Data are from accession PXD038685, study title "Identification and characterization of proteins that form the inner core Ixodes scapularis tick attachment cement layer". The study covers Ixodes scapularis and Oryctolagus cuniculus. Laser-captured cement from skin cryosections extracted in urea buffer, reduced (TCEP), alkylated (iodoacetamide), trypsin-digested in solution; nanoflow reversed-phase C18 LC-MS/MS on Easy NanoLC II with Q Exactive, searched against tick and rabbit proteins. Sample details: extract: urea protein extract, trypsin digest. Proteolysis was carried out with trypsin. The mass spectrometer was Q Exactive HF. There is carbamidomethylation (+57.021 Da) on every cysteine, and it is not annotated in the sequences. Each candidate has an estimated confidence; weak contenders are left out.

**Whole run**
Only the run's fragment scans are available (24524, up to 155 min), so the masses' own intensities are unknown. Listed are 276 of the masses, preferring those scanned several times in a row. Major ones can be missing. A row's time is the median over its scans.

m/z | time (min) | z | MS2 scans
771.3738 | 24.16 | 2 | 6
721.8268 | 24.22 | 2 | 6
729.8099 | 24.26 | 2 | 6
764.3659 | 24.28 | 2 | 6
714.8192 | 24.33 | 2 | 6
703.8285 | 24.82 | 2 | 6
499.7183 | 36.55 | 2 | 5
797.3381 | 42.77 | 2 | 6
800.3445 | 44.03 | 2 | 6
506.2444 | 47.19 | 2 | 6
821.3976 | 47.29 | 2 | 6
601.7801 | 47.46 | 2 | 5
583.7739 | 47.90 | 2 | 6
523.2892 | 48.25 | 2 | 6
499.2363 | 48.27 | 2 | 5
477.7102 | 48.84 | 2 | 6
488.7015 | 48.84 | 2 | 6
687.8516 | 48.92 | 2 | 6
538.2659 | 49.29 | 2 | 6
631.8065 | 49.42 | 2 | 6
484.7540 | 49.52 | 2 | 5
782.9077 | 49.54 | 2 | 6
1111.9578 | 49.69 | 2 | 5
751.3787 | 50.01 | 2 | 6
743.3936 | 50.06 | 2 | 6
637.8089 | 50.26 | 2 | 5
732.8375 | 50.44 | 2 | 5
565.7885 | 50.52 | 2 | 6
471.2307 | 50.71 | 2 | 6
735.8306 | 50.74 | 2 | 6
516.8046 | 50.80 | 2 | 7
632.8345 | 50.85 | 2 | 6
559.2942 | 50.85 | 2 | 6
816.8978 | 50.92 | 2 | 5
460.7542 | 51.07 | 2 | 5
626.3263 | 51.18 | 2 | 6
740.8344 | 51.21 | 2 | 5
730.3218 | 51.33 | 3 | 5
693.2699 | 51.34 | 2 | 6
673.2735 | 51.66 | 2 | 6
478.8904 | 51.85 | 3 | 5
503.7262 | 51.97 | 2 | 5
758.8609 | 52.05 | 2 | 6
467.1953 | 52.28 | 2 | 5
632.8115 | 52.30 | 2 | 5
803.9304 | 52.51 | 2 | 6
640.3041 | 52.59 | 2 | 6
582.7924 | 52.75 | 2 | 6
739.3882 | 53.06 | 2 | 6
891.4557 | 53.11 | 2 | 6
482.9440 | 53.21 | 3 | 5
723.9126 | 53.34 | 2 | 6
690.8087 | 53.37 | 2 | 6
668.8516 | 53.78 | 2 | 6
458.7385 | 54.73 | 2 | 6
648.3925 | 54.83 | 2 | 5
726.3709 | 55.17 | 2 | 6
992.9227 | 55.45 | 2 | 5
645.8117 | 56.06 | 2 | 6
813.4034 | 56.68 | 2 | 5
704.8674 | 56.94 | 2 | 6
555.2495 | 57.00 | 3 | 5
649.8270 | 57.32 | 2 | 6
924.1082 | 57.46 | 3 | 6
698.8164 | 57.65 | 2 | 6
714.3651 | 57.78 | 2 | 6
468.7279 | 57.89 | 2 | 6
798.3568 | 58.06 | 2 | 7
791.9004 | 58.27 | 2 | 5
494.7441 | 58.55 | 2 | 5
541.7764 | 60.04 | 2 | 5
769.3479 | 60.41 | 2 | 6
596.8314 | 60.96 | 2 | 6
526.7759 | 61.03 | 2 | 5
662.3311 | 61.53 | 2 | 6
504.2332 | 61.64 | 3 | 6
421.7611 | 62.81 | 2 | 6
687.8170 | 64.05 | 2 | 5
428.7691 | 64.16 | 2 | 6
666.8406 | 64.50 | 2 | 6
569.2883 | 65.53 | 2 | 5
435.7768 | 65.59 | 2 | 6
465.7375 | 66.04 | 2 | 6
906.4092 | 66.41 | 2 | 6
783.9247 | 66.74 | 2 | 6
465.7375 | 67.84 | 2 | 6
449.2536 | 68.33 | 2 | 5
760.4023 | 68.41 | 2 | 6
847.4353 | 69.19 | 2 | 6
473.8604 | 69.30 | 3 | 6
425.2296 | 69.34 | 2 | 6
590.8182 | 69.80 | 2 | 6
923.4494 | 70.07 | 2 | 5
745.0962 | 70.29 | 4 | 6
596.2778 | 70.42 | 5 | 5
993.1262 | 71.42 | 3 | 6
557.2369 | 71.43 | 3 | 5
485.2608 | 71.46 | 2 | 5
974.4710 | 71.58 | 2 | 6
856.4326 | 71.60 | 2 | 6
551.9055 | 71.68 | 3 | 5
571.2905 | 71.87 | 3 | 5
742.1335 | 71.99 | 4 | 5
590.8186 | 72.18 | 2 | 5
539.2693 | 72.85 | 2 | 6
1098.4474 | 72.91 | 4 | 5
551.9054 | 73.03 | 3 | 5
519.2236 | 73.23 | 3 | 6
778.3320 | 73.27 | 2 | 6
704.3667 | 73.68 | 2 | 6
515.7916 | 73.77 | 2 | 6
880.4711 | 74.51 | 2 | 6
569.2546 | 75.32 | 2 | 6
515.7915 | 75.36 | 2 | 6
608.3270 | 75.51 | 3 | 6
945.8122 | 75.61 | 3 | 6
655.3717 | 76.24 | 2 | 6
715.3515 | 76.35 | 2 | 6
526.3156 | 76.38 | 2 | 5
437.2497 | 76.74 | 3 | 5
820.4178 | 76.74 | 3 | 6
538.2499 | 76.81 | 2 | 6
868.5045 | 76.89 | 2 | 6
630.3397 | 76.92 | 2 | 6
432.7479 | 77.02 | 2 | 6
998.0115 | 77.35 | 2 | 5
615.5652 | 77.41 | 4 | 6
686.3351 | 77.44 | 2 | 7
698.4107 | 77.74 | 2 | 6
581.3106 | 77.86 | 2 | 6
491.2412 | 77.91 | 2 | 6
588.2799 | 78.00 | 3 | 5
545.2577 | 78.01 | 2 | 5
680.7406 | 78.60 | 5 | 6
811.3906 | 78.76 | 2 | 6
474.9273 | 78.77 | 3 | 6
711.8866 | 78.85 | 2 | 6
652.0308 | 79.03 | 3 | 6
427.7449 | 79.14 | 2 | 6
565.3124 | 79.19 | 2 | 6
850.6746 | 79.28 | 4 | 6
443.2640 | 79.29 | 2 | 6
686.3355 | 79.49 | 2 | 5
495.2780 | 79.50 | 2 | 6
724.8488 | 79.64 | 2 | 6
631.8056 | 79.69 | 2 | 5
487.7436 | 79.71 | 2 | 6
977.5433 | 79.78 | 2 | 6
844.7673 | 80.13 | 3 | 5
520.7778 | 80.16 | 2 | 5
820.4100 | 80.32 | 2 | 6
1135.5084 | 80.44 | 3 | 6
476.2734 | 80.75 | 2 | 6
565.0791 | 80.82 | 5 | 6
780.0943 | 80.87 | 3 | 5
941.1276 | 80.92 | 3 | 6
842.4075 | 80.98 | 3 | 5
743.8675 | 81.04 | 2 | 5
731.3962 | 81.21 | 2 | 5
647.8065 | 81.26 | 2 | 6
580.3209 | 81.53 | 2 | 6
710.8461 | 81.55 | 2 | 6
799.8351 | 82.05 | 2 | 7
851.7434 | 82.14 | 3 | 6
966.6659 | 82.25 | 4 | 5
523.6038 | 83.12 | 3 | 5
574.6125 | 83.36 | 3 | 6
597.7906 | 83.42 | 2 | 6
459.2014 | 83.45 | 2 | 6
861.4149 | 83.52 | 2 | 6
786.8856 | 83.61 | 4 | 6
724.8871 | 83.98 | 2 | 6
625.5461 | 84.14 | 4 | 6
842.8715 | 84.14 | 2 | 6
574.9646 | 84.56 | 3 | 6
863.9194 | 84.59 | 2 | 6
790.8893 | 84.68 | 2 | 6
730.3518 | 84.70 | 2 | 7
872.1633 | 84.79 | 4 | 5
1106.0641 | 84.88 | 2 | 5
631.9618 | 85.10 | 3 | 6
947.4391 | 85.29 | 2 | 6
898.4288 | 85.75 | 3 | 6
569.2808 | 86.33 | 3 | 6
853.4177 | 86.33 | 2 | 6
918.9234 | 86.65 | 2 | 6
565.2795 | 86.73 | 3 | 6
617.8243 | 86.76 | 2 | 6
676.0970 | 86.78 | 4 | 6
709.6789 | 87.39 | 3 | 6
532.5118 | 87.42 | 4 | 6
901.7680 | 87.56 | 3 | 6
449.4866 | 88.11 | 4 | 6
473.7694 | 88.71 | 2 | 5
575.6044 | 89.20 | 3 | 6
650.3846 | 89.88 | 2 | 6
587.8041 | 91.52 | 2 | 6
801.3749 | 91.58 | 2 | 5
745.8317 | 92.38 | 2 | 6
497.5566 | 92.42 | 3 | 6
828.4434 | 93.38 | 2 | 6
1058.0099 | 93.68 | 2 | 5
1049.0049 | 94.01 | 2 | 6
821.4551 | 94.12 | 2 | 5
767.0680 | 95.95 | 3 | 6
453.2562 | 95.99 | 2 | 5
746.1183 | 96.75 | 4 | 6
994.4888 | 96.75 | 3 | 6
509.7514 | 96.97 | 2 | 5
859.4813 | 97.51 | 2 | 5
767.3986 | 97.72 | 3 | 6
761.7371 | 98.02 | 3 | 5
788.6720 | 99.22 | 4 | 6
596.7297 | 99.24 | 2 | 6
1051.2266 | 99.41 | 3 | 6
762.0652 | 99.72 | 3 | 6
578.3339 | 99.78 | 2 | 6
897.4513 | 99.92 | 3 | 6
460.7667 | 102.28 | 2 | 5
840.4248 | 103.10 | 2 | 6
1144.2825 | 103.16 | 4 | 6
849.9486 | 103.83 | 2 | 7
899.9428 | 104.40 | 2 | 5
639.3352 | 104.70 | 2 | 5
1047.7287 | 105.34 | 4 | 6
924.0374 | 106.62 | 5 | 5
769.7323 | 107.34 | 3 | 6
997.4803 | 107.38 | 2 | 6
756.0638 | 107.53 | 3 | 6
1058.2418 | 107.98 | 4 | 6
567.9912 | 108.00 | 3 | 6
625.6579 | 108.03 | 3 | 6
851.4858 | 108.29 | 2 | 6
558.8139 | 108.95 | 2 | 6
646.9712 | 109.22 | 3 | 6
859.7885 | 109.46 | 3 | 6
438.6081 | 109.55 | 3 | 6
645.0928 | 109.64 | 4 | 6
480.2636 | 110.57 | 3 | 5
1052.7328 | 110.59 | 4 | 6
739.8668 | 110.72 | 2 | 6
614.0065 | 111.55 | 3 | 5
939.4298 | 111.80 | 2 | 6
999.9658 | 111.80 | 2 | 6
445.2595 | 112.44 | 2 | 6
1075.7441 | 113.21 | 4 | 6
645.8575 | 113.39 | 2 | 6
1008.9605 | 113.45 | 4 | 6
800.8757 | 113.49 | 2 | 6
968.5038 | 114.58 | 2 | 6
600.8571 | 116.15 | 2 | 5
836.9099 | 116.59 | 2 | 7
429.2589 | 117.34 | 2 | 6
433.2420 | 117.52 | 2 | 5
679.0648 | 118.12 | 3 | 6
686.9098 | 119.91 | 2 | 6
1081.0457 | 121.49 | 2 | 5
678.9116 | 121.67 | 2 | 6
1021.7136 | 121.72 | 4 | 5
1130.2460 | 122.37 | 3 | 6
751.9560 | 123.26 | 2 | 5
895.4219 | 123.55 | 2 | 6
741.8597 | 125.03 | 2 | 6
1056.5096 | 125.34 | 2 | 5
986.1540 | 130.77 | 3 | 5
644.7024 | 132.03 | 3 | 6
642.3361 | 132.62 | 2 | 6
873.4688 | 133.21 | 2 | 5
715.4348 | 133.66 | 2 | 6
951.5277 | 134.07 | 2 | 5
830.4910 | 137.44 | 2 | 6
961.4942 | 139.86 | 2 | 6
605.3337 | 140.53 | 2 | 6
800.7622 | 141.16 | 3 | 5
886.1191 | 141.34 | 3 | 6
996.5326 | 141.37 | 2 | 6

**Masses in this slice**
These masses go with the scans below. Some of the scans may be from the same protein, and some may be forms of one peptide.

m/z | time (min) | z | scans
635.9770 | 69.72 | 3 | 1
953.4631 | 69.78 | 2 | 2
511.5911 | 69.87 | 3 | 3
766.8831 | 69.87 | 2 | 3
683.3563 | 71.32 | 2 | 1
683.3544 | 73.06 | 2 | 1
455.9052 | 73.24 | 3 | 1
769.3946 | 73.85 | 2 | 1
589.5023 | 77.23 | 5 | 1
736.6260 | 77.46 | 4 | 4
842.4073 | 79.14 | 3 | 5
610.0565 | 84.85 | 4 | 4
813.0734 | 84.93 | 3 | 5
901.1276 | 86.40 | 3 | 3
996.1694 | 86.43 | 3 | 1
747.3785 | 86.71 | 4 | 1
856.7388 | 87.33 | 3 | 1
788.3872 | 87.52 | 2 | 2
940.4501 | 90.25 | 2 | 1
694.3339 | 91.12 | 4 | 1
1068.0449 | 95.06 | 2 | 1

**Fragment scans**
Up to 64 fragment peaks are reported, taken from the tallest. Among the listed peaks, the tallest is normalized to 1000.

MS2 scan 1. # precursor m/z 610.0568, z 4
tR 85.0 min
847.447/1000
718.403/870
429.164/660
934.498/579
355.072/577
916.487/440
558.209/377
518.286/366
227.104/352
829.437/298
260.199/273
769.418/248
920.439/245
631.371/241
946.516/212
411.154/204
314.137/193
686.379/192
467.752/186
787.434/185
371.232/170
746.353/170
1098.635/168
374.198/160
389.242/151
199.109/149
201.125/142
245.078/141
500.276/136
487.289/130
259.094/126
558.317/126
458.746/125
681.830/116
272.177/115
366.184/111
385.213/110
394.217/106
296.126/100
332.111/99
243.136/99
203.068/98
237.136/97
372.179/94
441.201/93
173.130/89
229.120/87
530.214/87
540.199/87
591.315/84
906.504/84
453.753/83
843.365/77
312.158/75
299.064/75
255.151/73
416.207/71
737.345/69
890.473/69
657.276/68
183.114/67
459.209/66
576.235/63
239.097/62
Peptide: VHHIAQTFPESDEVESLEELK [99%]
Source protein: Putative vitellogenin-2 (A0A4D5RG15)
What each peak is: 847.447 -> y7, 718.403 -> y6, 429.164 -> int(PESD), 934.498 -> b8, 916.487 -> b8-H2O, 558.209 -> int(PESDE), 518.286 -> y4, 227.104 -> int(PE), 829.437 -> y7-H2O, 260.199 -> y2, 769.418 -> b7-H2O, 631.371 -> y5, 946.516 -> y8, 314.137 -> int(PES), 686.379 -> b6, 467.752 -> b8^2, 787.434 -> b7, 371.232 -> y3-H2O, 746.353 -> b13^2, 374.198 -> b3, 389.242 -> y3, 199.109 -> int(PE-CO), 201.125 -> int(SL), 245.078 -> int(DE), 500.276 -> y4-H2O, 259.094 -> int(EE), 558.317 -> b5, 458.746 -> b8-H2O^2, 681.830 -> b12^2, 385.213 -> b7-H2O^2, 394.217 -> b7^2, 296.126 -> int(PES-H2O), 332.111 -> int(ESD), 243.136 -> int(LE), 203.068 -> int(SD), 237.136 -> b2, 372.179 -> int(LEE), 173.130 -> int(SL-CO), 229.120 -> int(EV), 906.504 -> a8, 737.345 -> b13-H2O^2, 657.276 -> int(PESDEV), 183.114 -> int(SL-H2O), 459.209 -> int(ESLE)

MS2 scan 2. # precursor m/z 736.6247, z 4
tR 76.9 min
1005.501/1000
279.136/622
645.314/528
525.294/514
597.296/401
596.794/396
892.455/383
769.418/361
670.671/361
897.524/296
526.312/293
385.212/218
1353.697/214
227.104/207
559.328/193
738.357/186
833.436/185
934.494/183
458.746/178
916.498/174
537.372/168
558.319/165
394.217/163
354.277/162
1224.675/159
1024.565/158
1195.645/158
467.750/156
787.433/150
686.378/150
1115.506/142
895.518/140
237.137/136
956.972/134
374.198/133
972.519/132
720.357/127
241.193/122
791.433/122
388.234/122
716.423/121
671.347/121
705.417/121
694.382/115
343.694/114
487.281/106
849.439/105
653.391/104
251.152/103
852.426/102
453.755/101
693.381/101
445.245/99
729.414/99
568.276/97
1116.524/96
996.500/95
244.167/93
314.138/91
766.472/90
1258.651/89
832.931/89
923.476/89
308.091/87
Compared with scan 1, the neutral mass is about 506.27 Da heavier. The peaks in common include scan 1's b2, b3, b5, b6, b7, b7^2, b8 and b8^2. Shifted by that mass: that scan's y2 to 766.472 (y6 here), y3 to 895.518 (y7 here), y4 to 1024.565 (y8 here), y6 to 1224.675 (y10 here).
Peptide: VHHIAQTFPESDEVESLEELKHVNR [99%]
Source protein: Putative vitellogenin-2 (A0A4D5RG15)
What each peak is: 1005.501 -> y17^2, 525.294 -> y4, 892.455 -> y15^2, 769.418 -> b7-H2O, 670.671 -> y17^3, 385.212 -> b7-H2O^2, 227.104 -> int(PE), 934.494 -> b8, 458.746 -> b8-H2O^2, 916.498 -> b8-H2O, 558.319 -> b5, 394.217 -> b7^2, 1224.675 -> y10, 1024.565 -> y8, 467.750 -> b8^2, 787.433 -> b7, 686.378 -> b6, 895.518 -> y7, 237.137 -> b2, 956.972 -> y16^2, 374.198 -> b3, 791.433 -> y13^2, 388.234 -> y3, 343.694 -> b6^2, 487.281 -> b4, 653.391 -> y5, 251.152 -> int(HI), 996.500 -> y17-H2O^2, 314.138 -> int(PES), 766.472 -> y6

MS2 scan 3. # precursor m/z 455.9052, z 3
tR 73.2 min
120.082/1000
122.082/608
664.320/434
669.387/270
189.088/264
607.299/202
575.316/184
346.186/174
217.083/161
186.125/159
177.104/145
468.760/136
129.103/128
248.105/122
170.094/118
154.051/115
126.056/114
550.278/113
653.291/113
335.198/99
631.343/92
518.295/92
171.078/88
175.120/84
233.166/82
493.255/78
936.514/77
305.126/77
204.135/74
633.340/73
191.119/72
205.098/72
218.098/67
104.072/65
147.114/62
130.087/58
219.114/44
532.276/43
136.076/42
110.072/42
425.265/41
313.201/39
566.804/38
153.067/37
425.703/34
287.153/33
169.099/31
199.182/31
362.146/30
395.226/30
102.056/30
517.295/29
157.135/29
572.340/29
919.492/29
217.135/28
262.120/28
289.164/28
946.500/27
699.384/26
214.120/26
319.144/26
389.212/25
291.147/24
Peptide: SENVFRPFGQGK [99%]
Source protein: Putative vitellogenin-2 (A0A4D5RG15)
What each peak is: 120.082 -> Imm-F, 189.088 -> a2, 575.316 -> y10^2, 217.083 -> b2, 186.125 -> y2-H2O, 468.760 -> y8^2, 129.103 -> y1-H2O, 518.295 -> y9^2, 936.514 -> y8, 204.135 -> y2, 633.340 -> y6, 147.114 -> y1, 130.087 -> y1-NH3, 566.804 -> y10-NH3^2, 395.226 -> y7^2, 102.056 -> Imm-E, 517.295 -> int(NVFR), 919.492 -> y8-NH3

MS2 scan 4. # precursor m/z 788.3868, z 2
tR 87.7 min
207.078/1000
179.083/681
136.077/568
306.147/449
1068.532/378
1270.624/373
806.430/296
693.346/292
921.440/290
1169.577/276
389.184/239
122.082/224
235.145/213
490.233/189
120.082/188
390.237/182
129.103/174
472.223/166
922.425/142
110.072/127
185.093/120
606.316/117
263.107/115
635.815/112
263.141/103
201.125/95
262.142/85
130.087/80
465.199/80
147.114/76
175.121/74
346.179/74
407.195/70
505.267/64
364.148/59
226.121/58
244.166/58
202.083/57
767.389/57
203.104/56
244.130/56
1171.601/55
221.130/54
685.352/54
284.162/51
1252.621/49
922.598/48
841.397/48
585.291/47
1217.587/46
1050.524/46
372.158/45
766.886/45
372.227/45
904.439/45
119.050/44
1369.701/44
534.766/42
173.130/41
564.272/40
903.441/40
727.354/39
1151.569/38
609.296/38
Peptide: [+43.0058]-YVTTFDLSTDKDK [85%] or other [15%]
Source protein: Putative vitellogenin-2 (A0A4D5RG15)
What each peak is: 207.078 -> b1, 179.083 -> a1, 136.077 -> Imm-Y, 306.147 -> b2, 1068.532 -> y9, 1270.624 -> y11, 806.430 -> y7, 693.346 -> y6, 1169.577 -> y10, 389.184 -> b3-H2O, 490.233 -> b4-H2O, 120.082 -> Imm-F, 390.237 -> y3, 129.103 -> y1-H2O, 185.093 -> int(TT-H2O), 606.316 -> y5, 263.107 -> int(FD), 635.815 -> y11^2, 201.125 -> int(VT), 262.142 -> y2, 130.087 -> y1-NH3, 465.199 -> int(TTFD), 147.114 -> y1, 407.195 -> b3, 505.267 -> y4, 203.104 -> int(TT), 244.130 -> y2-H2O, 685.352 -> y12^2, 1252.621 -> y11-H2O, 585.291 -> y10^2, 1050.524 -> y9-H2O, 372.227 -> y3-H2O, 904.439 -> y8-NH3, 1369.701 -> y12, 534.766 -> y9^2, 173.130 -> int(VT-CO), 903.441 -> y8-H2O, 1151.569 -> y10-H2O

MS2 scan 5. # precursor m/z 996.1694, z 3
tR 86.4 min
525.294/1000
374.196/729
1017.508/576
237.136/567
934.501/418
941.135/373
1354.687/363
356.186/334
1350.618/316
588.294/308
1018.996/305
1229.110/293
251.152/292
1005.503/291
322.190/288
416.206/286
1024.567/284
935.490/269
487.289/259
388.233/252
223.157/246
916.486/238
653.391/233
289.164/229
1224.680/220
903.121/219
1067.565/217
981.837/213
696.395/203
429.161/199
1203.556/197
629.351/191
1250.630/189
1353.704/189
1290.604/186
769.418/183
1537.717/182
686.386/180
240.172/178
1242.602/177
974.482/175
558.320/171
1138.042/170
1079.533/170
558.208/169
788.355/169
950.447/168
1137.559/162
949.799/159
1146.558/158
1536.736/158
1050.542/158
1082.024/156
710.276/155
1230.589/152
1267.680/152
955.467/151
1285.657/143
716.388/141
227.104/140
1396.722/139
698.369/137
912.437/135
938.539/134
Against scan 2, this peptide measures about 43.02 Da heavier. Recurring here: scan 2's b2, b3, b5, b6, b8, y3 and y4. Moved by the same mass: scan 2's y5 to 696.395, y8 to 1067.565, y10 to 1267.680.
Peptide: VHHIAQTFPESDEVESLEELK[+43.0058]HVNR [85%] or other [15%]
Source protein: Putative vitellogenin-2 (A0A4D5RG15)
What each peak is: 525.294 -> y4, 374.196 -> b3, 237.136 -> b2, 934.501 -> b8, 356.186 -> b3-H2O, 322.190 -> int(HIA), 388.233 -> y3, 916.486 -> b8-H2O, 289.164 -> y2, 1067.565 -> y8, 696.395 -> y5, 769.418 -> b7-H2O, 686.386 -> b6, 558.320 -> b5, 558.208 -> int(PESDE), 1050.542 -> y8-NH3, 1230.589 -> b11-NH3, 1267.680 -> y10, 1396.722 -> y11

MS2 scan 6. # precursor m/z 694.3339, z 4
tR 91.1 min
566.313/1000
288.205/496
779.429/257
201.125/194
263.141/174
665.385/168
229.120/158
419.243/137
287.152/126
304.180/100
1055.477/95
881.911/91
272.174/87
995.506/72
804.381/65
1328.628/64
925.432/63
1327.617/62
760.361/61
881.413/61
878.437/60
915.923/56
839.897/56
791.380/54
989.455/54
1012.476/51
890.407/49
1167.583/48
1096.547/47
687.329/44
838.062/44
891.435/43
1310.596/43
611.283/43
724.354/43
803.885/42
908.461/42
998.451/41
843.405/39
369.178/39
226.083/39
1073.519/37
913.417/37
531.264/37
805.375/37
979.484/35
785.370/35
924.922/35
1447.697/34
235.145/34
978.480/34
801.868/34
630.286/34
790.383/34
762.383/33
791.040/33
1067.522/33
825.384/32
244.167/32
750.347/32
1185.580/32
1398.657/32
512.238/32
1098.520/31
Peptide: LDGTPEHYVINHACATSENVFRPF [99%]
Source protein: Putative vitellogenin-2 (A0A4D5RG15)
What each peak is: 566.313 -> y4, 779.429 -> y6, 201.125 -> a2, 263.141 -> y2, 665.385 -> y5, 229.120 -> b2, 419.243 -> y3, 304.180 -> int(FR), 1055.477 -> b19^2, 881.911 -> y15^2, 995.506 -> y8, 804.381 -> b14^2, 1328.628 -> y11 13C, 925.432 -> b17-NH3^2, 1327.617 -> y11, 881.413 -> b16-H2O^2, 839.897 -> b15^2, 989.455 -> b18-H2O^2, 1012.476 -> b9, 890.407 -> b16^2, 1167.583 -> y10, 1096.547 -> y9, 838.062 -> b22^3, 891.435 -> y7-NH3, 1310.596 -> y11-NH3, 724.354 -> b13^2, 908.461 -> y7, 998.451 -> b18^2, 369.178 -> b4-H2O, 913.417 -> b8, 979.484 -> y8-NH3 13C, 924.922 -> b17-H2O^2, 1447.697 -> b13, 978.480 -> y8-NH3, 762.383 -> y6-NH3, 825.384 -> y14^2, 750.347 -> b7, 1185.580 -> y20-H2O^2, 1398.657 -> y12

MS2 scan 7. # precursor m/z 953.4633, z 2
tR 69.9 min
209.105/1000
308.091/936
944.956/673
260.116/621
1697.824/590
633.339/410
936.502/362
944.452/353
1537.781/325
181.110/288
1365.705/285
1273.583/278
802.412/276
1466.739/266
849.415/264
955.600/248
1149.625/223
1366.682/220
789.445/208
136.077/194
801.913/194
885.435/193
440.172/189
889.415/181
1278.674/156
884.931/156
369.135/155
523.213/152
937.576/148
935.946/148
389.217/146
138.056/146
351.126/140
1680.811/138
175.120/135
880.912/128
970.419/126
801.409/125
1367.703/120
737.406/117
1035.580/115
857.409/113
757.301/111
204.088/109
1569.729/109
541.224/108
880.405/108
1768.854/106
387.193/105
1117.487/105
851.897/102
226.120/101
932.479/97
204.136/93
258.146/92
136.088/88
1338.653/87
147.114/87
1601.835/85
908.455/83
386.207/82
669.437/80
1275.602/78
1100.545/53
Compared with scan 3, the neutral mass is about 540.22 Da heavier. Shared peaks include scan 3's y1, y2, y6 and y8. Moved by the same mass: scan 3's b2 to 757.301 (b7 here).
Peptide: HACATSENVFRPFGQGK [99%]
Source protein: Putative vitellogenin-2 (A0A4D5RG15)
What each peak is: 209.105 -> b2, 944.956 -> p-NH3^2, 1697.824 -> y15, 633.339 -> y6, 936.502 -> y8, 944.452 -> p-H2O^2, 1537.781 -> y14, 181.110 -> a2, 1365.705 -> y12, 1273.583 -> b11, 1466.739 -> y13, 849.415 -> y15^2, 1149.625 -> y10, 789.445 -> y7, 885.435 -> y16^2 13C, 440.172 -> b4, 1278.674 -> y11, 884.931 -> y16^2, 369.135 -> b3, 523.213 -> b5-H2O, 389.217 -> y4, 351.126 -> b3-H2O, 1680.811 -> y15-NH3, 880.912 -> b16^2 13C, 970.419 -> b9, 1035.580 -> y9, 757.301 -> b7, 541.224 -> b5, 880.405 -> b16^2, 1768.854 -> y16, 1117.487 -> b10, 851.897 -> b15^2, 204.136 -> y2, 147.114 -> y1

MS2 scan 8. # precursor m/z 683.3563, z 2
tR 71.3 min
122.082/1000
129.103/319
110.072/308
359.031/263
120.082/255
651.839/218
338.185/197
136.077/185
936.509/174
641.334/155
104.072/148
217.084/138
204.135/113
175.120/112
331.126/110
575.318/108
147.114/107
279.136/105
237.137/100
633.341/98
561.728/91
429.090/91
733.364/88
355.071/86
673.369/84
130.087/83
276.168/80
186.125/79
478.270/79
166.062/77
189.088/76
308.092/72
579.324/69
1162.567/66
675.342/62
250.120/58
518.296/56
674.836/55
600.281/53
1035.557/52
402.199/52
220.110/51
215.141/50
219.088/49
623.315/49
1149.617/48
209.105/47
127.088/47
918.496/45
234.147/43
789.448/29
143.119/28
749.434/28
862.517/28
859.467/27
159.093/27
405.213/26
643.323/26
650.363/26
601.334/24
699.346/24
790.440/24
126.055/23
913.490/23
The same neutral mass as scan 3, in a different charge state, but 2 min earlier. Recurring here: scan 3's b2, y1, y2, y6, y8, y9^2 and y10^2.
Peptide: SENVFRPFGQGK [99%]
Source protein: Putative vitellogenin-2 (A0A4D5RG15)
What each peak is: 129.103 -> y1-H2O, 120.082 -> Imm-F, 936.509 -> y8, 217.084 -> b2, 204.135 -> y2, 331.126 -> b3, 575.318 -> y10^2, 147.114 -> y1, 633.341 -> y6, 733.364 -> b6, 130.087 -> y1-NH3, 186.125 -> y2-H2O, 189.088 -> a2, 1162.567 -> b10, 675.342 -> p-NH3^2 13C, 518.296 -> y9^2, 674.836 -> p-NH3^2, 1035.557 -> y9, 1149.617 -> y10, 789.448 -> y7

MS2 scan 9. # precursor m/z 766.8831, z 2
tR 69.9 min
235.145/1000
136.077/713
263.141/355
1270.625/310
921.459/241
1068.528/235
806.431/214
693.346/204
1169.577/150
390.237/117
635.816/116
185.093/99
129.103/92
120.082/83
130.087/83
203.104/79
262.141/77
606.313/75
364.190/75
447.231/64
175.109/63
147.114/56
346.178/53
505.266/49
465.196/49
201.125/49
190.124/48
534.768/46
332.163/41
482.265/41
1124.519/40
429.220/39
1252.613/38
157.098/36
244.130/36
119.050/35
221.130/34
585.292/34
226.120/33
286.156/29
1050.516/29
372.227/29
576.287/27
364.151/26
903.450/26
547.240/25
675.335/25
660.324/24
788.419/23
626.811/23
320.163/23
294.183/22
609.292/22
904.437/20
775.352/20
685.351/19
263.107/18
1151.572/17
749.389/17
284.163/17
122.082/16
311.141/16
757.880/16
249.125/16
Against scan 4, the neutral mass is about 43.01 Da lighter. Shared peaks include scan 4's y7, y9, y9^2, y10, y10^2, y11, y11^2 and y12^2. Moved by the same mass: that scan's b2 to 263.141, b3 to 364.190.
Peptide: YVTTFDLSTDKDK [99%]
Source protein: Putative vitellogenin-2 (A0A4D5RG15)
What each peak is: 235.145 -> a2, 136.077 -> Imm-Y, 263.141 -> b2, 1270.625 -> y11, 921.459 -> y8, 1068.528 -> y9, 806.431 -> y7, 693.346 -> y6, 1169.577 -> y10, 390.237 -> y3, 635.816 -> y11^2, 185.093 -> int(TT-H2O), 129.103 -> y1-H2O, 120.082 -> Imm-F, 130.087 -> y1-NH3, 203.104 -> int(TT), 262.141 -> y2, 606.313 -> y5, 364.190 -> b3, 447.231 -> b4-H2O, 175.109 -> int(TT-CO), 147.114 -> y1, 346.178 -> b3-H2O, 505.266 -> y4, 201.125 -> int(VT), 534.768 -> y9^2, 1252.613 -> y11-H2O, 244.130 -> y2-H2O, 221.130 -> int(TF-CO), 585.292 -> y10^2, 1050.516 -> y9-H2O, 372.227 -> y3-H2O, 576.287 -> y10-H2O^2, 364.151 -> int(TFD), 903.450 -> y8-H2O, 675.335 -> y6-H2O, 788.419 -> y7-H2O, 626.811 -> y11-H2O^2, 904.437 -> y8-NH3, 685.351 -> y12^2, 263.107 -> int(FD), 1151.572 -> y10-H2O, 757.880 -> p-H2O^2, 249.125 -> int(TF)

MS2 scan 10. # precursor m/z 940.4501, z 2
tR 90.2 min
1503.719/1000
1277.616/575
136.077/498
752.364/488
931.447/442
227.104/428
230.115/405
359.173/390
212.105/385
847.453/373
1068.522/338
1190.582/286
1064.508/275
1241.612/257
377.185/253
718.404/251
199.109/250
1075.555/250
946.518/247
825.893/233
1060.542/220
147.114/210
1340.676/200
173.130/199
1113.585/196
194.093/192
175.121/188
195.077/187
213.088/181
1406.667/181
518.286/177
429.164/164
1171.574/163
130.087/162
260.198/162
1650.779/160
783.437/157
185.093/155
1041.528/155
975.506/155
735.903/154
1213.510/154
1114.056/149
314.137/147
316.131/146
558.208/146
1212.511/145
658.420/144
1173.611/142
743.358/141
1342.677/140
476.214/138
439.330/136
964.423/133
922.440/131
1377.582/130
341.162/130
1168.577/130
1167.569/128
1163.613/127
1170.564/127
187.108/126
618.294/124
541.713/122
Relative to scan 1, this peptide measures about 557.31 Da lighter. Recurring here: that scan's y2, y4, y6, y7 and y8. Moved by the same mass: scan 1's b7 to 230.115 (b2 here), b8 to 377.185 (b3 here).
Peptide: QTFPESDEVESLEELK [99%]
Source protein: Putative vitellogenin-2 (A0A4D5RG15)
What each peak is: 1503.719 -> y13, 1277.616 -> y11, 752.364 -> y13^2, 931.447 -> p-H2O^2, 227.104 -> int(PE), 230.115 -> b2, 359.173 -> b3-H2O, 212.105 -> b2-H2O, 847.453 -> y7, 1190.582 -> y10, 377.185 -> b3, 718.404 -> y6, 199.109 -> int(PE-CO), 1075.555 -> y9, 946.518 -> y8, 825.893 -> y14^2, 147.114 -> y1, 213.088 -> b2-NH3, 1406.667 -> y12, 518.286 -> y4, 429.164 -> int(PESD), 130.087 -> y1-NH3, 260.198 -> y2, 1650.779 -> y14, 314.137 -> int(PES), 558.208 -> int(PESDE), 743.358 -> y13-H2O^2

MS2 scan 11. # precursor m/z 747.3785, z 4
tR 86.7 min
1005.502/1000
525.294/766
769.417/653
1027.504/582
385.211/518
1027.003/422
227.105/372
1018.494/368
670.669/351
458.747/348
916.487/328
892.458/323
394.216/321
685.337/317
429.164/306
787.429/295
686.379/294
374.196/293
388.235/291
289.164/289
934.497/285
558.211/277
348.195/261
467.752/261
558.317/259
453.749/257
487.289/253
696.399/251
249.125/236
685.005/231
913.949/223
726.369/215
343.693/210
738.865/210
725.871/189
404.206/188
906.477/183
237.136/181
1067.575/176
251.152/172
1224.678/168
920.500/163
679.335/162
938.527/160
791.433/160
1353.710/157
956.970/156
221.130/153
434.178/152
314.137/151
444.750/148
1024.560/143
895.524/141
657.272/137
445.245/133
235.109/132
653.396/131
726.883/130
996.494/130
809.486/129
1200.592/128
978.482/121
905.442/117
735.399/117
The same neutral mass and time as scan 5, whose b5, b6, b8, y2, y3, y4, y5 and y8 recur. So this is probably the same peptide, although on its own this scan gives no match.
Peptide: no confident match

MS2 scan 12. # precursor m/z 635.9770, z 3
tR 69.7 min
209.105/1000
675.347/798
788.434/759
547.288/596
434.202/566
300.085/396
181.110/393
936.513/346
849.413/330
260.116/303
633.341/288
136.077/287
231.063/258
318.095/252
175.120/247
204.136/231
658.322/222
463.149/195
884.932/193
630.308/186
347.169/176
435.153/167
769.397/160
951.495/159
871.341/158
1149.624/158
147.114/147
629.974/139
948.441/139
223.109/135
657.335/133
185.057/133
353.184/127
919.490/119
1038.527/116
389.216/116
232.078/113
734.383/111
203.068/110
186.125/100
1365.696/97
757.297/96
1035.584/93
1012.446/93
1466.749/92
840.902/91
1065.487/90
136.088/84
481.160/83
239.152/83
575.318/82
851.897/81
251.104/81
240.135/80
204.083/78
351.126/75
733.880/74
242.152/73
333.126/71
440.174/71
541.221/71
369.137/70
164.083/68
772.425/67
Same neutral mass as scan 7, in a different charge state and at about the same time. Shared peaks include scan 7's y6, y8, y9, y10, y12, y13, y15^2 and y16^2.
Peptide: HACATSENVFRPFGQGK [99%]
Source protein: Putative vitellogenin-2 (A0A4D5RG15)
What each peak is: 209.105 -> b2, 181.110 -> a2, 936.513 -> y8, 849.413 -> y15^2, 633.341 -> y6, 204.136 -> y2, 884.932 -> y16^2, 630.308 -> p-NH3^3, 769.397 -> y14^2, 871.341 -> b8, 1149.624 -> y10, 147.114 -> y1, 629.974 -> p-H2O^3, 919.490 -> y8-NH3, 389.216 -> y4, 232.078 -> int(AC), 734.383 -> y13^2 13C, 186.125 -> y2-H2O, 1365.696 -> y12, 757.297 -> b7, 1035.584 -> y9, 1466.749 -> y13, 840.902 -> y15-NH3^2, 575.318 -> y10^2, 851.897 -> b15^2, 204.083 -> int(AC-CO), 351.126 -> b3-H2O, 733.880 -> y13^2, 333.126 -> int(CAT), 440.174 -> b4, 541.221 -> b5, 369.137 -> b3

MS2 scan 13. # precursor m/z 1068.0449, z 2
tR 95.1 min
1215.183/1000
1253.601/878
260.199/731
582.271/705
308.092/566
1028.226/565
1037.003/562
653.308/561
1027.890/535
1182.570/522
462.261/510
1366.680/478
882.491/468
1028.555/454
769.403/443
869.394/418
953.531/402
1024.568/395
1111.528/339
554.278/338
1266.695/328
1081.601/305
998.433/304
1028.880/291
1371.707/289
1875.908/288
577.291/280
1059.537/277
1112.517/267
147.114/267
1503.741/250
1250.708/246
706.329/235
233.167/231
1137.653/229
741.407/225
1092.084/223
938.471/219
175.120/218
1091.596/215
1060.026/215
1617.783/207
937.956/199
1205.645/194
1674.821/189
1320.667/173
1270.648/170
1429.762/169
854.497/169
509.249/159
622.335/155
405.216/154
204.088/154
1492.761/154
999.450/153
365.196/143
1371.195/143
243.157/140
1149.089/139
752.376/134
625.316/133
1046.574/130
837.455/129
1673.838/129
Peptide: FISGLNHLAALEYEDSDIK [99%]
Source protein: Putative vitellogenin-2 (A0A4D5RG15)
What each peak is: 1253.601 -> y11, 260.199 -> y2, 1182.570 -> y10, 462.261 -> y4, 1366.680 -> y12, 882.491 -> b8, 769.403 -> b7, 869.394 -> y7, 953.531 -> b9, 1024.568 -> b10, 1111.528 -> y9, 1266.695 -> b12, 998.433 -> y8, 1875.908 -> b17, 577.291 -> y5, 1059.537 -> p-NH3^2, 147.114 -> y1, 1503.741 -> y13, 706.329 -> y6, 233.167 -> a2, 1137.653 -> b11, 741.407 -> a7, 1617.783 -> y14, 937.956 -> y17^2, 1429.762 -> b13, 854.497 -> a8, 405.216 -> b4, 365.196 -> int(LNH), 752.376 -> y13^2, 1673.838 -> b15

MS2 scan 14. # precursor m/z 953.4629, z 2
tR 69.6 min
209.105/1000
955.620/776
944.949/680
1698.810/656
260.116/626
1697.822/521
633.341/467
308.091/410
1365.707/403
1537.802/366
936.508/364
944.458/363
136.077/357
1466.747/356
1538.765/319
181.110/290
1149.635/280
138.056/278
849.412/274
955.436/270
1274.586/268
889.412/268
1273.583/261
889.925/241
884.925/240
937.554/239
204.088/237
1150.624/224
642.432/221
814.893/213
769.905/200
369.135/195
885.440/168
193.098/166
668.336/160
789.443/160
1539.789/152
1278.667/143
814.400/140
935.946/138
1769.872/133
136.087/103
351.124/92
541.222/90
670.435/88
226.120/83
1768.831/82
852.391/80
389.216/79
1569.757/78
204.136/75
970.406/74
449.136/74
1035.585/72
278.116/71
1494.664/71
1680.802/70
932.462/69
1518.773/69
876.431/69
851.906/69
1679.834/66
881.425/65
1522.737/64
Same precursor as scan 7 and at about the same time. Shared peaks include scan 7's y11, y12, y13, y14, y15, y15^2, y16 and y16^2.
Peptide: HACATSENVFRPFGQGK [99%]
Source protein: Putative vitellogenin-2 (A0A4D5RG15)
What each peak is: 209.105 -> b2, 944.949 -> p-NH3^2, 1698.810 -> y15 13C, 1697.822 -> y15, 633.341 -> y6, 1365.707 -> y12, 1537.802 -> y14, 936.508 -> y8, 944.458 -> p-H2O^2, 1466.747 -> y13, 181.110 -> a2, 1149.635 -> y10, 849.412 -> y15^2, 1274.586 -> b11 13C, 1273.583 -> b11, 884.925 -> y16^2, 369.135 -> b3, 789.443 -> y7, 1278.667 -> y11, 351.124 -> b3-H2O, 541.222 -> b5, 1768.831 -> y16, 389.216 -> y4, 204.136 -> y2, 970.406 -> b9, 1035.585 -> y9, 1680.802 -> y15-NH3, 876.431 -> y16-NH3^2, 851.906 -> b15^2, 1679.834 -> y15-H2O

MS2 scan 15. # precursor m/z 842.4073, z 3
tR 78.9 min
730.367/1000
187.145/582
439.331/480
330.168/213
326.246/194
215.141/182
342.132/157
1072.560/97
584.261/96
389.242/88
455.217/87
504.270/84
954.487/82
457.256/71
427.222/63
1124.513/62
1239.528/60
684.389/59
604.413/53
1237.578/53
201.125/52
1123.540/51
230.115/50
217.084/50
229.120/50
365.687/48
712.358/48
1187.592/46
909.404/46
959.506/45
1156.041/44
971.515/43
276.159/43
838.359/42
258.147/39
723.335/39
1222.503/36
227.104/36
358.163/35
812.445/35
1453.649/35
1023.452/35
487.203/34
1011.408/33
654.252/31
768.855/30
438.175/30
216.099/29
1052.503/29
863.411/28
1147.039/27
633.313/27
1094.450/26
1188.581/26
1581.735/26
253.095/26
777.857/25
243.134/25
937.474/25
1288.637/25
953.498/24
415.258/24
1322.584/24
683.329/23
Peptide: TLDLEEVHDANTDTQLPEDLEK [50%] or TLDLEEVHDANTDTQLPEDIEK [50%]
Source protein: Putative vitellogenin-2 (A0A4D5RG15)
What each peak is (first sequence): 730.367 -> y6, 187.145 -> a2, 330.168 -> b3, 215.141 -> b2, 342.132 -> int(PED), 1072.560 -> y9, 584.261 -> int(PEDLE), 389.242 -> y3, 455.217 -> int(LPED), 504.270 -> y4, 954.487 -> y8-NH3, 1237.578 -> b11, 201.125 -> int(LD-CO), 1123.540 -> b10, 230.115 -> int(TQ), 217.084 -> int(TD), 229.120 -> int(LD), 365.687 -> y6^2, 712.358 -> y6-H2O, 1187.592 -> y10, 1156.041 -> y20^2, 971.515 -> y8, 276.159 -> y2, 258.147 -> y2-H2O, 227.104 -> int(PE), 358.163 -> int(DLE), 1453.649 -> b13, 768.855 -> b14-H2O^2, 438.175 -> int(HDAN), 216.099 -> int(NT), 1052.503 -> b9, 863.411 -> y15^2, 1147.039 -> y20-H2O^2, 633.313 -> y5, 253.095 -> int(HD), 777.857 -> b14^2, 243.134 -> int(LE), 937.474 -> b8, 1288.637 -> y11, 953.498 -> y8-H2O, 683.329 -> b6-H2O

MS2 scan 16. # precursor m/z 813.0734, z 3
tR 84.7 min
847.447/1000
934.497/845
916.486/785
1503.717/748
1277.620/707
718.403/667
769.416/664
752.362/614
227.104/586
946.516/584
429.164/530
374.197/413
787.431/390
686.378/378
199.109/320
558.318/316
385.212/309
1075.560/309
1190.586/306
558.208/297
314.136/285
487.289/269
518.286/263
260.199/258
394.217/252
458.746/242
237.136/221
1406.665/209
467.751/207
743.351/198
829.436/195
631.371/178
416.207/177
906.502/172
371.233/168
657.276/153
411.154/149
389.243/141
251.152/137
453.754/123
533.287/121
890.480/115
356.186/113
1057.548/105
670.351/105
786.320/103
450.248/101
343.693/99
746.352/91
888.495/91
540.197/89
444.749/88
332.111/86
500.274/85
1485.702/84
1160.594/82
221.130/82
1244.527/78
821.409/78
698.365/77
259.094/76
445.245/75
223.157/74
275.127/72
The same neutral mass as scan 1, at another charge and at about the same time. The peaks in common include scan 1's b13^2, y2, y3, y4, y5, y6, y7 and y8.
Peptide: VHHIAQTFPESDEVESLEELK [99%]
Source protein: Putative vitellogenin-2 (A0A4D5RG15)
What each peak is: 847.447 -> y7, 934.497 -> b8, 916.486 -> b8-H2O, 1503.717 -> y13, 1277.620 -> y11, 718.403 -> y6, 769.416 -> b7-H2O, 752.362 -> y13^2, 227.104 -> int(PE), 946.516 -> y8, 429.164 -> int(PESD), 374.197 -> b3, 787.431 -> b7, 686.378 -> b6, 199.109 -> int(PE-CO), 558.318 -> b5, 385.212 -> b7-H2O^2, 1075.560 -> y9, 1190.586 -> y10, 558.208 -> int(PESDE), 314.136 -> int(PES), 518.286 -> y4, 260.199 -> y2, 394.217 -> b7^2, 458.746 -> b8-H2O^2, 237.136 -> b2, 1406.665 -> y12, 467.751 -> b8^2, 743.351 -> y13-H2O^2, 829.436 -> y7-H2O, 631.371 -> y5, 906.502 -> a8, 371.233 -> y3-H2O, 657.276 -> int(PESDEV), 389.243 -> y3, 251.152 -> int(HI), 356.186 -> b3-H2O, 1057.548 -> y9-H2O, 450.248 -> int(HIAQ), 343.693 -> b6^2, 746.352 -> b13^2, 332.111 -> int(ESD), 500.274 -> y4-H2O, 1485.702 -> y13-H2O, 1160.594 -> b10, 259.094 -> int(EE), 223.157 -> int(HI-CO), 275.127 -> int(HH)

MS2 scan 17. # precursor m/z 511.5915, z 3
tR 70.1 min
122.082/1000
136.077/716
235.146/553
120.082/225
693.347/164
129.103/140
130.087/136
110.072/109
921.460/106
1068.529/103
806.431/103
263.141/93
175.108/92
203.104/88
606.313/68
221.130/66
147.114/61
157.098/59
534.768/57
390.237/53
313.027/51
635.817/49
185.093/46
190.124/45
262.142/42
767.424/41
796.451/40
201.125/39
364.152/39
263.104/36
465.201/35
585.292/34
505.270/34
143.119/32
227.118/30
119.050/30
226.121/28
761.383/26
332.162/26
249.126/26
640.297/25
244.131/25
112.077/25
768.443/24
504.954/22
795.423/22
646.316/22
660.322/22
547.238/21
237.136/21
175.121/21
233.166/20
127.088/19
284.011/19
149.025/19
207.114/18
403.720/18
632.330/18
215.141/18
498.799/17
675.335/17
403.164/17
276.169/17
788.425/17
Same neutral mass as scan 9, in a different charge state and at about the same time. Recurring here: that scan's y5, y6, y7, y8, y9, y9^2, y10^2 and y11^2.
Peptide: YVTTFDLSTDKDK [99%]
Source protein: Putative vitellogenin-2 (A0A4D5RG15)
What each peak is: 136.077 -> Imm-Y, 235.146 -> a2, 120.082 -> Imm-F, 693.347 -> y6, 129.103 -> y1-H2O, 130.087 -> y1-NH3, 921.460 -> y8, 1068.529 -> y9, 806.431 -> y7, 263.141 -> b2, 175.108 -> int(TT-CO), 203.104 -> int(TT), 606.313 -> y5, 221.130 -> int(TF-CO), 147.114 -> y1, 534.768 -> y9^2, 390.237 -> y3, 635.817 -> y11^2, 185.093 -> int(TT-H2O), 262.142 -> y2, 201.125 -> int(VT), 364.152 -> int(TFD), 263.104 -> int(FD), 465.201 -> int(TTFD), 585.292 -> y10^2, 505.270 -> y4, 249.126 -> int(TF), 244.131 -> y2-H2O, 403.720 -> y7^2, 675.335 -> y6-H2O, 788.425 -> y7-H2O

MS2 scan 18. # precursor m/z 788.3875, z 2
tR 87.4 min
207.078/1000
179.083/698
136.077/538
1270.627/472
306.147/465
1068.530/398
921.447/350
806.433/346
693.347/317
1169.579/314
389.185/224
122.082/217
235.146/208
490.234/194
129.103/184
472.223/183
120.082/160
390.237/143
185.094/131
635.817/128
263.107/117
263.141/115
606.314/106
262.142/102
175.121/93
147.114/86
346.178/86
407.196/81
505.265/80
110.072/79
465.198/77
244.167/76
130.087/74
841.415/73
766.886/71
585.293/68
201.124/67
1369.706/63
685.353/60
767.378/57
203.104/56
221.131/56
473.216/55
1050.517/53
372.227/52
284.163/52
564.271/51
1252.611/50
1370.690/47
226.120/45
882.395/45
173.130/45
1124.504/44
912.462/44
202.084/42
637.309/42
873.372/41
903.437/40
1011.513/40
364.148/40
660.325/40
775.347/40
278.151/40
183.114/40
The same precursor as scan 4 and at about the same time. Shared peaks include that scan's y7, y9, y10, y10^2, y11, y11^2, y12 and y12^2.
Peptide: [+43.0058]-YVTTFDLSTDKDK [85%] or other [15%]
Source protein: Putative vitellogenin-2 (A0A4D5RG15)
What each peak is: 207.078 -> b1, 179.083 -> a1, 136.077 -> Imm-Y, 1270.627 -> y11, 306.147 -> b2, 1068.530 -> y9, 806.433 -> y7, 693.347 -> y6, 1169.579 -> y10, 389.185 -> b3-H2O, 490.234 -> b4-H2O, 129.103 -> y1-H2O, 120.082 -> Imm-F, 390.237 -> y3, 185.094 -> int(TT-H2O), 635.817 -> y11^2, 263.107 -> int(FD), 606.314 -> y5, 262.142 -> y2, 147.114 -> y1, 407.196 -> b3, 505.265 -> y4, 465.198 -> int(TTFD), 130.087 -> y1-NH3, 585.293 -> y10^2, 201.124 -> int(VT), 1369.706 -> y12, 685.353 -> y12^2, 203.104 -> int(TT), 1050.517 -> y9-H2O, 372.227 -> y3-H2O, 1252.611 -> y11-H2O, 173.130 -> int(VT-CO), 637.309 -> b5-H2O, 278.151 -> a2, 183.114 -> int(VT-H2O)

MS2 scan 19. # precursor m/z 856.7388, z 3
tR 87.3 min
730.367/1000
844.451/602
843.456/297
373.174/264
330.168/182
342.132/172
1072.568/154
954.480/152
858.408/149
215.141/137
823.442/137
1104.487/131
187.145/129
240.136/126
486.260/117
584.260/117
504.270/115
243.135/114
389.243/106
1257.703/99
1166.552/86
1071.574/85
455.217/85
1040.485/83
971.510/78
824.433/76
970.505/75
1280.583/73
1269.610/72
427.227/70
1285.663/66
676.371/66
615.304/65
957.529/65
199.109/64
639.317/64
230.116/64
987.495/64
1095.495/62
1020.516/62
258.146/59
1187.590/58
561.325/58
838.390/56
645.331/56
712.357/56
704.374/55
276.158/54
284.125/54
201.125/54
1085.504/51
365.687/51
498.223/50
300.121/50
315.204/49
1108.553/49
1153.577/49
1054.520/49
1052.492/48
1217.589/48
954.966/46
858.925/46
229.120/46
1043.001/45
Peptide: [+43.0058]-TLDLEEVHDANTDTQLPEDLEK [45%] or [+43.0058]-TLDLEEVHDANTDTQLPEDIEK [45%] or other [10%]
Source protein: Putative vitellogenin-2 (A0A4D5RG15)
What each peak is (first sequence): 730.367 -> y6, 843.456 -> y7, 373.174 -> b3, 342.132 -> int(PED), 1072.568 -> y9, 954.480 -> y8-NH3, 215.141 -> int(LE-CO), 240.136 -> b2-H2O, 486.260 -> b4, 584.260 -> int(PEDLE), 504.270 -> y4, 243.135 -> int(LE), 389.243 -> y3, 1166.552 -> b10, 455.217 -> int(LPED), 971.510 -> y8, 1280.583 -> b11, 615.304 -> b5, 230.116 -> int(TQ), 1095.495 -> b9, 258.146 -> b2, 1187.590 -> y10, 712.357 -> y6-H2O, 276.158 -> y2, 201.125 -> int(LD-CO), 365.687 -> y6^2, 229.120 -> int(LD)

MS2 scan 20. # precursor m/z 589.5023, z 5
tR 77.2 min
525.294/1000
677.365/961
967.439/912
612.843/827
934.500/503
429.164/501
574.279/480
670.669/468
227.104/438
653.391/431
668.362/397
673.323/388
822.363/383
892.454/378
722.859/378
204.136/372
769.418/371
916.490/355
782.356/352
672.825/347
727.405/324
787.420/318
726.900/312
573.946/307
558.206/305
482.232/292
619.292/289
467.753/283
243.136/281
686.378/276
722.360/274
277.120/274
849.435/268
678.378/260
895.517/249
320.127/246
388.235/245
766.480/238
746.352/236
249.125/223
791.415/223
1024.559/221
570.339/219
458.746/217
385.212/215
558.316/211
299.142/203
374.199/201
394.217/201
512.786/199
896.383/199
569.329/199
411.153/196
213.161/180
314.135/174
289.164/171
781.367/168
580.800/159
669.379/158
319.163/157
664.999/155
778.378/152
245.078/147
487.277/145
The same neutral mass as scan 2, in a different charge state and at about the same time. Recurring here: that scan's y4, y5, y6, y7, y8, y13^2, y15^2 and y17^3.
Peptide: VHHIAQTFPESDEVESLEELKHVNR [99%]
Source protein: Putative vitellogenin-2 (A0A4D5RG15)
What each peak is: 525.294 -> y4, 677.365 -> y11^2, 612.843 -> y10^2, 934.500 -> b8, 429.164 -> int(PESD), 574.279 -> b15^3 13C, 670.669 -> y17^3, 227.104 -> int(PE), 653.391 -> y5, 668.362 -> b6-H2O, 673.323 -> b12-NH3^2, 892.454 -> y15^2, 769.418 -> b7-H2O, 916.490 -> b8-H2O, 672.825 -> b12-H2O^2, 727.405 -> y12^2 13C, 787.420 -> b7, 726.900 -> y12^2, 573.946 -> b15^3, 558.206 -> int(PESDE), 467.753 -> b8^2, 243.136 -> int(LE), 686.378 -> b6, 895.517 -> y7, 388.235 -> y3, 766.480 -> y6, 746.352 -> b13^2, 249.125 -> int(TF), 791.415 -> y13^2, 1024.559 -> y8, 458.746 -> b8-H2O^2, 385.212 -> b7-H2O^2, 558.316 -> b5, 374.199 -> b3, 394.217 -> b7^2, 512.786 -> y8^2, 569.329 -> y9^2, 314.135 -> int(PES), 289.164 -> y2, 580.800 -> b10^2, 245.078 -> int(DE), 487.277 -> b4

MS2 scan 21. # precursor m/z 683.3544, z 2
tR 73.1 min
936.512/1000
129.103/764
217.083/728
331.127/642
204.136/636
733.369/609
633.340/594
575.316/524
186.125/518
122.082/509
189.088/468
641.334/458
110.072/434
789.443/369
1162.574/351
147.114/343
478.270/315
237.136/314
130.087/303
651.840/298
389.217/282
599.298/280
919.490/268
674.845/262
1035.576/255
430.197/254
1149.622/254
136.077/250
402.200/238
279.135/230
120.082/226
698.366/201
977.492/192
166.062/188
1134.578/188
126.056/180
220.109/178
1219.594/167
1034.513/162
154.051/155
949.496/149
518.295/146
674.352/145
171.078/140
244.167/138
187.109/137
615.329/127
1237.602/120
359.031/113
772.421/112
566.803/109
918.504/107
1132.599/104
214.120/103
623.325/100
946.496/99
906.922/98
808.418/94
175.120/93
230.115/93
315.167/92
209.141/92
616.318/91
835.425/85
The same neutral mass as scan 3, at another charge and at about the same time. Shared peaks include that scan's b2, y1, y2, y6, y8, y9^2 and y10^2.
Peptide: SENVFRPFGQGK [99%]
Source protein: Putative vitellogenin-2 (A0A4D5RG15)
What each peak is: 936.512 -> y8, 129.103 -> y1-H2O, 217.083 -> b2, 331.127 -> b3, 204.136 -> y2, 733.369 -> b6, 633.340 -> y6, 575.316 -> y10^2, 186.125 -> y2-H2O, 189.088 -> a2, 789.443 -> y7, 1162.574 -> b10, 147.114 -> y1, 130.087 -> y1-NH3, 389.217 -> y4, 919.490 -> y8-NH3, 674.845 -> p-NH3^2, 1035.576 -> y9, 430.197 -> b4, 1149.622 -> y10, 402.200 -> a4, 120.082 -> Imm-F, 977.492 -> b8, 1134.578 -> a10, 1219.594 -> b11, 1034.513 -> b9, 949.496 -> a8, 518.295 -> y9^2, 674.352 -> p-H2O^2, 187.109 -> y2-NH3, 772.421 -> y7-NH3, 566.803 -> y10-NH3^2, 1132.599 -> y10-NH3, 214.120 -> int(NV), 315.167 -> y3-NH3, 616.318 -> y6-NH3

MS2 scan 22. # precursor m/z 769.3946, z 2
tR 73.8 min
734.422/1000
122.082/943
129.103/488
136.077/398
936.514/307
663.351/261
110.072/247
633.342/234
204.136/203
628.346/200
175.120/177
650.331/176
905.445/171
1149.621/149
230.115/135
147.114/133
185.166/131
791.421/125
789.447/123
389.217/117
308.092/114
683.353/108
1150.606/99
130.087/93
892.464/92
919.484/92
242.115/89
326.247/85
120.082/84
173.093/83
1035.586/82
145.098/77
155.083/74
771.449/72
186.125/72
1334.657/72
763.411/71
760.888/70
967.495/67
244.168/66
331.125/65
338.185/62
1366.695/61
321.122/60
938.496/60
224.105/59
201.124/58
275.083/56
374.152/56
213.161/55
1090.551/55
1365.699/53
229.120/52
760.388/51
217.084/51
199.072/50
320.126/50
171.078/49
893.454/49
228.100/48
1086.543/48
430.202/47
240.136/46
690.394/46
Relative to scan 8, this peptide measures about 172.08 Da heavier. Shared peaks include scan 8's y1, y2, y6, y7, y8 and y10. Shifted by that mass: that scan's b6 to 905.445 (b8 here), b10 to 1334.657 (b12 here).
Peptide: ATSENVFRPFGQGK [99%]
Source protein: Putative vitellogenin-2 (A0A4D5RG15)
What each peak is: 129.103 -> y1-H2O, 936.514 -> y8, 633.342 -> y6, 204.136 -> y2, 905.445 -> b8, 1149.621 -> y10, 147.114 -> y1, 789.447 -> y7, 389.217 -> y4, 683.353 -> y12^2, 130.087 -> y1-NH3, 919.484 -> y8-NH3, 242.115 -> b3-H2O, 120.082 -> Imm-F, 173.093 -> b2, 1035.586 -> y9, 145.098 -> a2, 155.083 -> b2-H2O, 186.125 -> y2-H2O, 1334.657 -> b12, 760.888 -> p-NH3^2, 331.125 -> int(SEN), 1366.695 -> y12 13C, 1365.699 -> y12, 760.388 -> p-H2O^2

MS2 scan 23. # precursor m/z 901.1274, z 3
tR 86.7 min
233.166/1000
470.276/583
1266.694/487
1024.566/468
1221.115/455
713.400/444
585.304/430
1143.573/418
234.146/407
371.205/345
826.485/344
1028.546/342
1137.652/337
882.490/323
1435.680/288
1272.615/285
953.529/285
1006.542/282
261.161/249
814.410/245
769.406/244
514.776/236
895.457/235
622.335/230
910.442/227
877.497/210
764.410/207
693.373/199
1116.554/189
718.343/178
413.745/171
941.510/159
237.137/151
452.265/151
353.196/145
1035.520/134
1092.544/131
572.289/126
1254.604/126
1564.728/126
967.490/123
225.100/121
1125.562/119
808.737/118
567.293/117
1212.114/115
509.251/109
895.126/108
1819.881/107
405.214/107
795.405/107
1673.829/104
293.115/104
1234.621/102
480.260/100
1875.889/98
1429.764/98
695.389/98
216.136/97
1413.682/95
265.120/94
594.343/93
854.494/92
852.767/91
Compared with scan 13, this peptide measures about 566.29 Da heavier. Recurring here: that scan's b8, b9, b10, b11, b12, b13, b15 and b17. Shifted by that mass: scan 13's y1 to 713.400 (y6 here), y2 to 826.485 (y7 here), y4 to 1028.546 (y9 here), y5 to 1143.573 (y10 here), y6 to 1272.615 (y11 here).
Peptide: FISGLNHLAALEYEDSDIKDVHSK [99%]
Source protein: Putative vitellogenin-2 (A0A4D5RG15)
What each peak is: 233.166 -> a2, 470.276 -> y4, 1266.694 -> b12, 1024.566 -> b10, 1221.115 -> y22^2, 713.400 -> y6, 585.304 -> y5, 1143.573 -> y10, 234.146 -> y2, 371.205 -> y3, 826.485 -> y7, 1028.546 -> y9, 1137.652 -> b11, 882.490 -> b8, 1435.680 -> y12, 1272.615 -> y11, 953.529 -> b9, 261.161 -> b2, 814.410 -> y22^3, 769.406 -> b7, 514.776 -> y9^2, 895.457 -> p-NH3^3, 910.442 -> y16^2, 1116.554 -> b20^2, 718.343 -> y12^2, 413.745 -> y7^2, 941.510 -> y8, 237.137 -> int(VH), 452.265 -> y4-H2O, 353.196 -> y3-H2O, 1035.520 -> y18^2, 1092.544 -> y19^2, 572.289 -> y10^2, 1254.604 -> y11-H2O, 1564.728 -> y13, 225.100 -> int(HS), 1125.562 -> y10-H2O, 567.293 -> y5-H2O, 1212.114 -> y22-H2O^2, 895.126 -> p-H2O^3, 1819.881 -> y16, 405.214 -> b4, 1673.829 -> b15, 293.115 -> int(EY), 1234.621 -> b22^2, 480.260 -> int(KDVH), 1875.889 -> b17, 1429.764 -> b13, 695.389 -> y6-H2O, 216.136 -> y2-H2O, 265.120 -> int(EY-CO), 854.494 -> a8

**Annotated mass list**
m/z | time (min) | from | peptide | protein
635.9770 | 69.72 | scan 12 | HACATSENVFRPFGQGK | Putative vitellogenin-2 (A0A4D5RG15)
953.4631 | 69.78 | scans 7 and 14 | HACATSENVFRPFGQGK | Putative vitellogenin-2 (A0A4D5RG15)
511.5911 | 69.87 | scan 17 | YVTTFDLSTDKDK | Putative vitellogenin-2 (A0A4D5RG15)
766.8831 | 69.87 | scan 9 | YVTTFDLSTDKDK | Putative vitellogenin-2 (A0A4D5RG15)
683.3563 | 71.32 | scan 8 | SENVFRPFGQGK | Putative vitellogenin-2 (A0A4D5RG15)
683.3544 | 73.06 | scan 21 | SENVFRPFGQGK | Putative vitellogenin-2 (A0A4D5RG15)
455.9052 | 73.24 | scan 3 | SENVFRPFGQGK | Putative vitellogenin-2 (A0A4D5RG15)
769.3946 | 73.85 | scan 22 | ATSENVFRPFGQGK | Putative vitellogenin-2 (A0A4D5RG15)
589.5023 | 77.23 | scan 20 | VHHIAQTFPESDEVESLEELKHVNR | Putative vitellogenin-2 (A0A4D5RG15)
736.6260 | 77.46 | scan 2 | VHHIAQTFPESDEVESLEELKHVNR | Putative vitellogenin-2 (A0A4D5RG15)
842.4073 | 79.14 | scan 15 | TLDLEEVHDANTDTQLPEDLEK (I or L uncertain) | Putative vitellogenin-2 (A0A4D5RG15)
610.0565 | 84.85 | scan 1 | VHHIAQTFPESDEVESLEELK | Putative vitellogenin-2 (A0A4D5RG15)
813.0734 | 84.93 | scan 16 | VHHIAQTFPESDEVESLEELK | Putative vitellogenin-2 (A0A4D5RG15)
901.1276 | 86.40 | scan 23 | FISGLNHLAALEYEDSDIKDVHSK | Putative vitellogenin-2 (A0A4D5RG15)
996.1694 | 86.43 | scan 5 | VHHIAQTFPESDEVESLEELK[+43.0058]HVNR | Putative vitellogenin-2 (A0A4D5RG15)
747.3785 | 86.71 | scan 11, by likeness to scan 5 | VHHIAQTFPESDEVESLEELK[+43.0058]HVNR | Putative vitellogenin-2 (A0A4D5RG15)
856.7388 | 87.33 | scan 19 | [+43.0058]-TLDLEEVHDANTDTQLPEDLEK (I or L uncertain) | Putative vitellogenin-2 (A0A4D5RG15)
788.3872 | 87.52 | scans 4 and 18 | [+43.0058]-YVTTFDLSTDKDK | Putative vitellogenin-2 (A0A4D5RG15)
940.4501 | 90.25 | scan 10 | QTFPESDEVESLEELK | Putative vitellogenin-2 (A0A4D5RG15)
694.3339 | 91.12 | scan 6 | LDGTPEHYVINHACATSENVFRPF | Putative vitellogenin-2 (A0A4D5RG15)
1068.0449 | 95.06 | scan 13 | FISGLNHLAALEYEDSDIK | Putative vitellogenin-2 (A0A4D5RG15)

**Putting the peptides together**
- Scans 1, 2, 3, 4, 5, 6, 7, 8, 9, 10, 12, 13, 14, 15, 16, 17, 18, 19, 20, 21, 22 and 23: 11 peptides of Putative vitellogenin-2 (A0A4D5RG15). These scans cover residues 223-250 and 259-342 of its 1537 residues.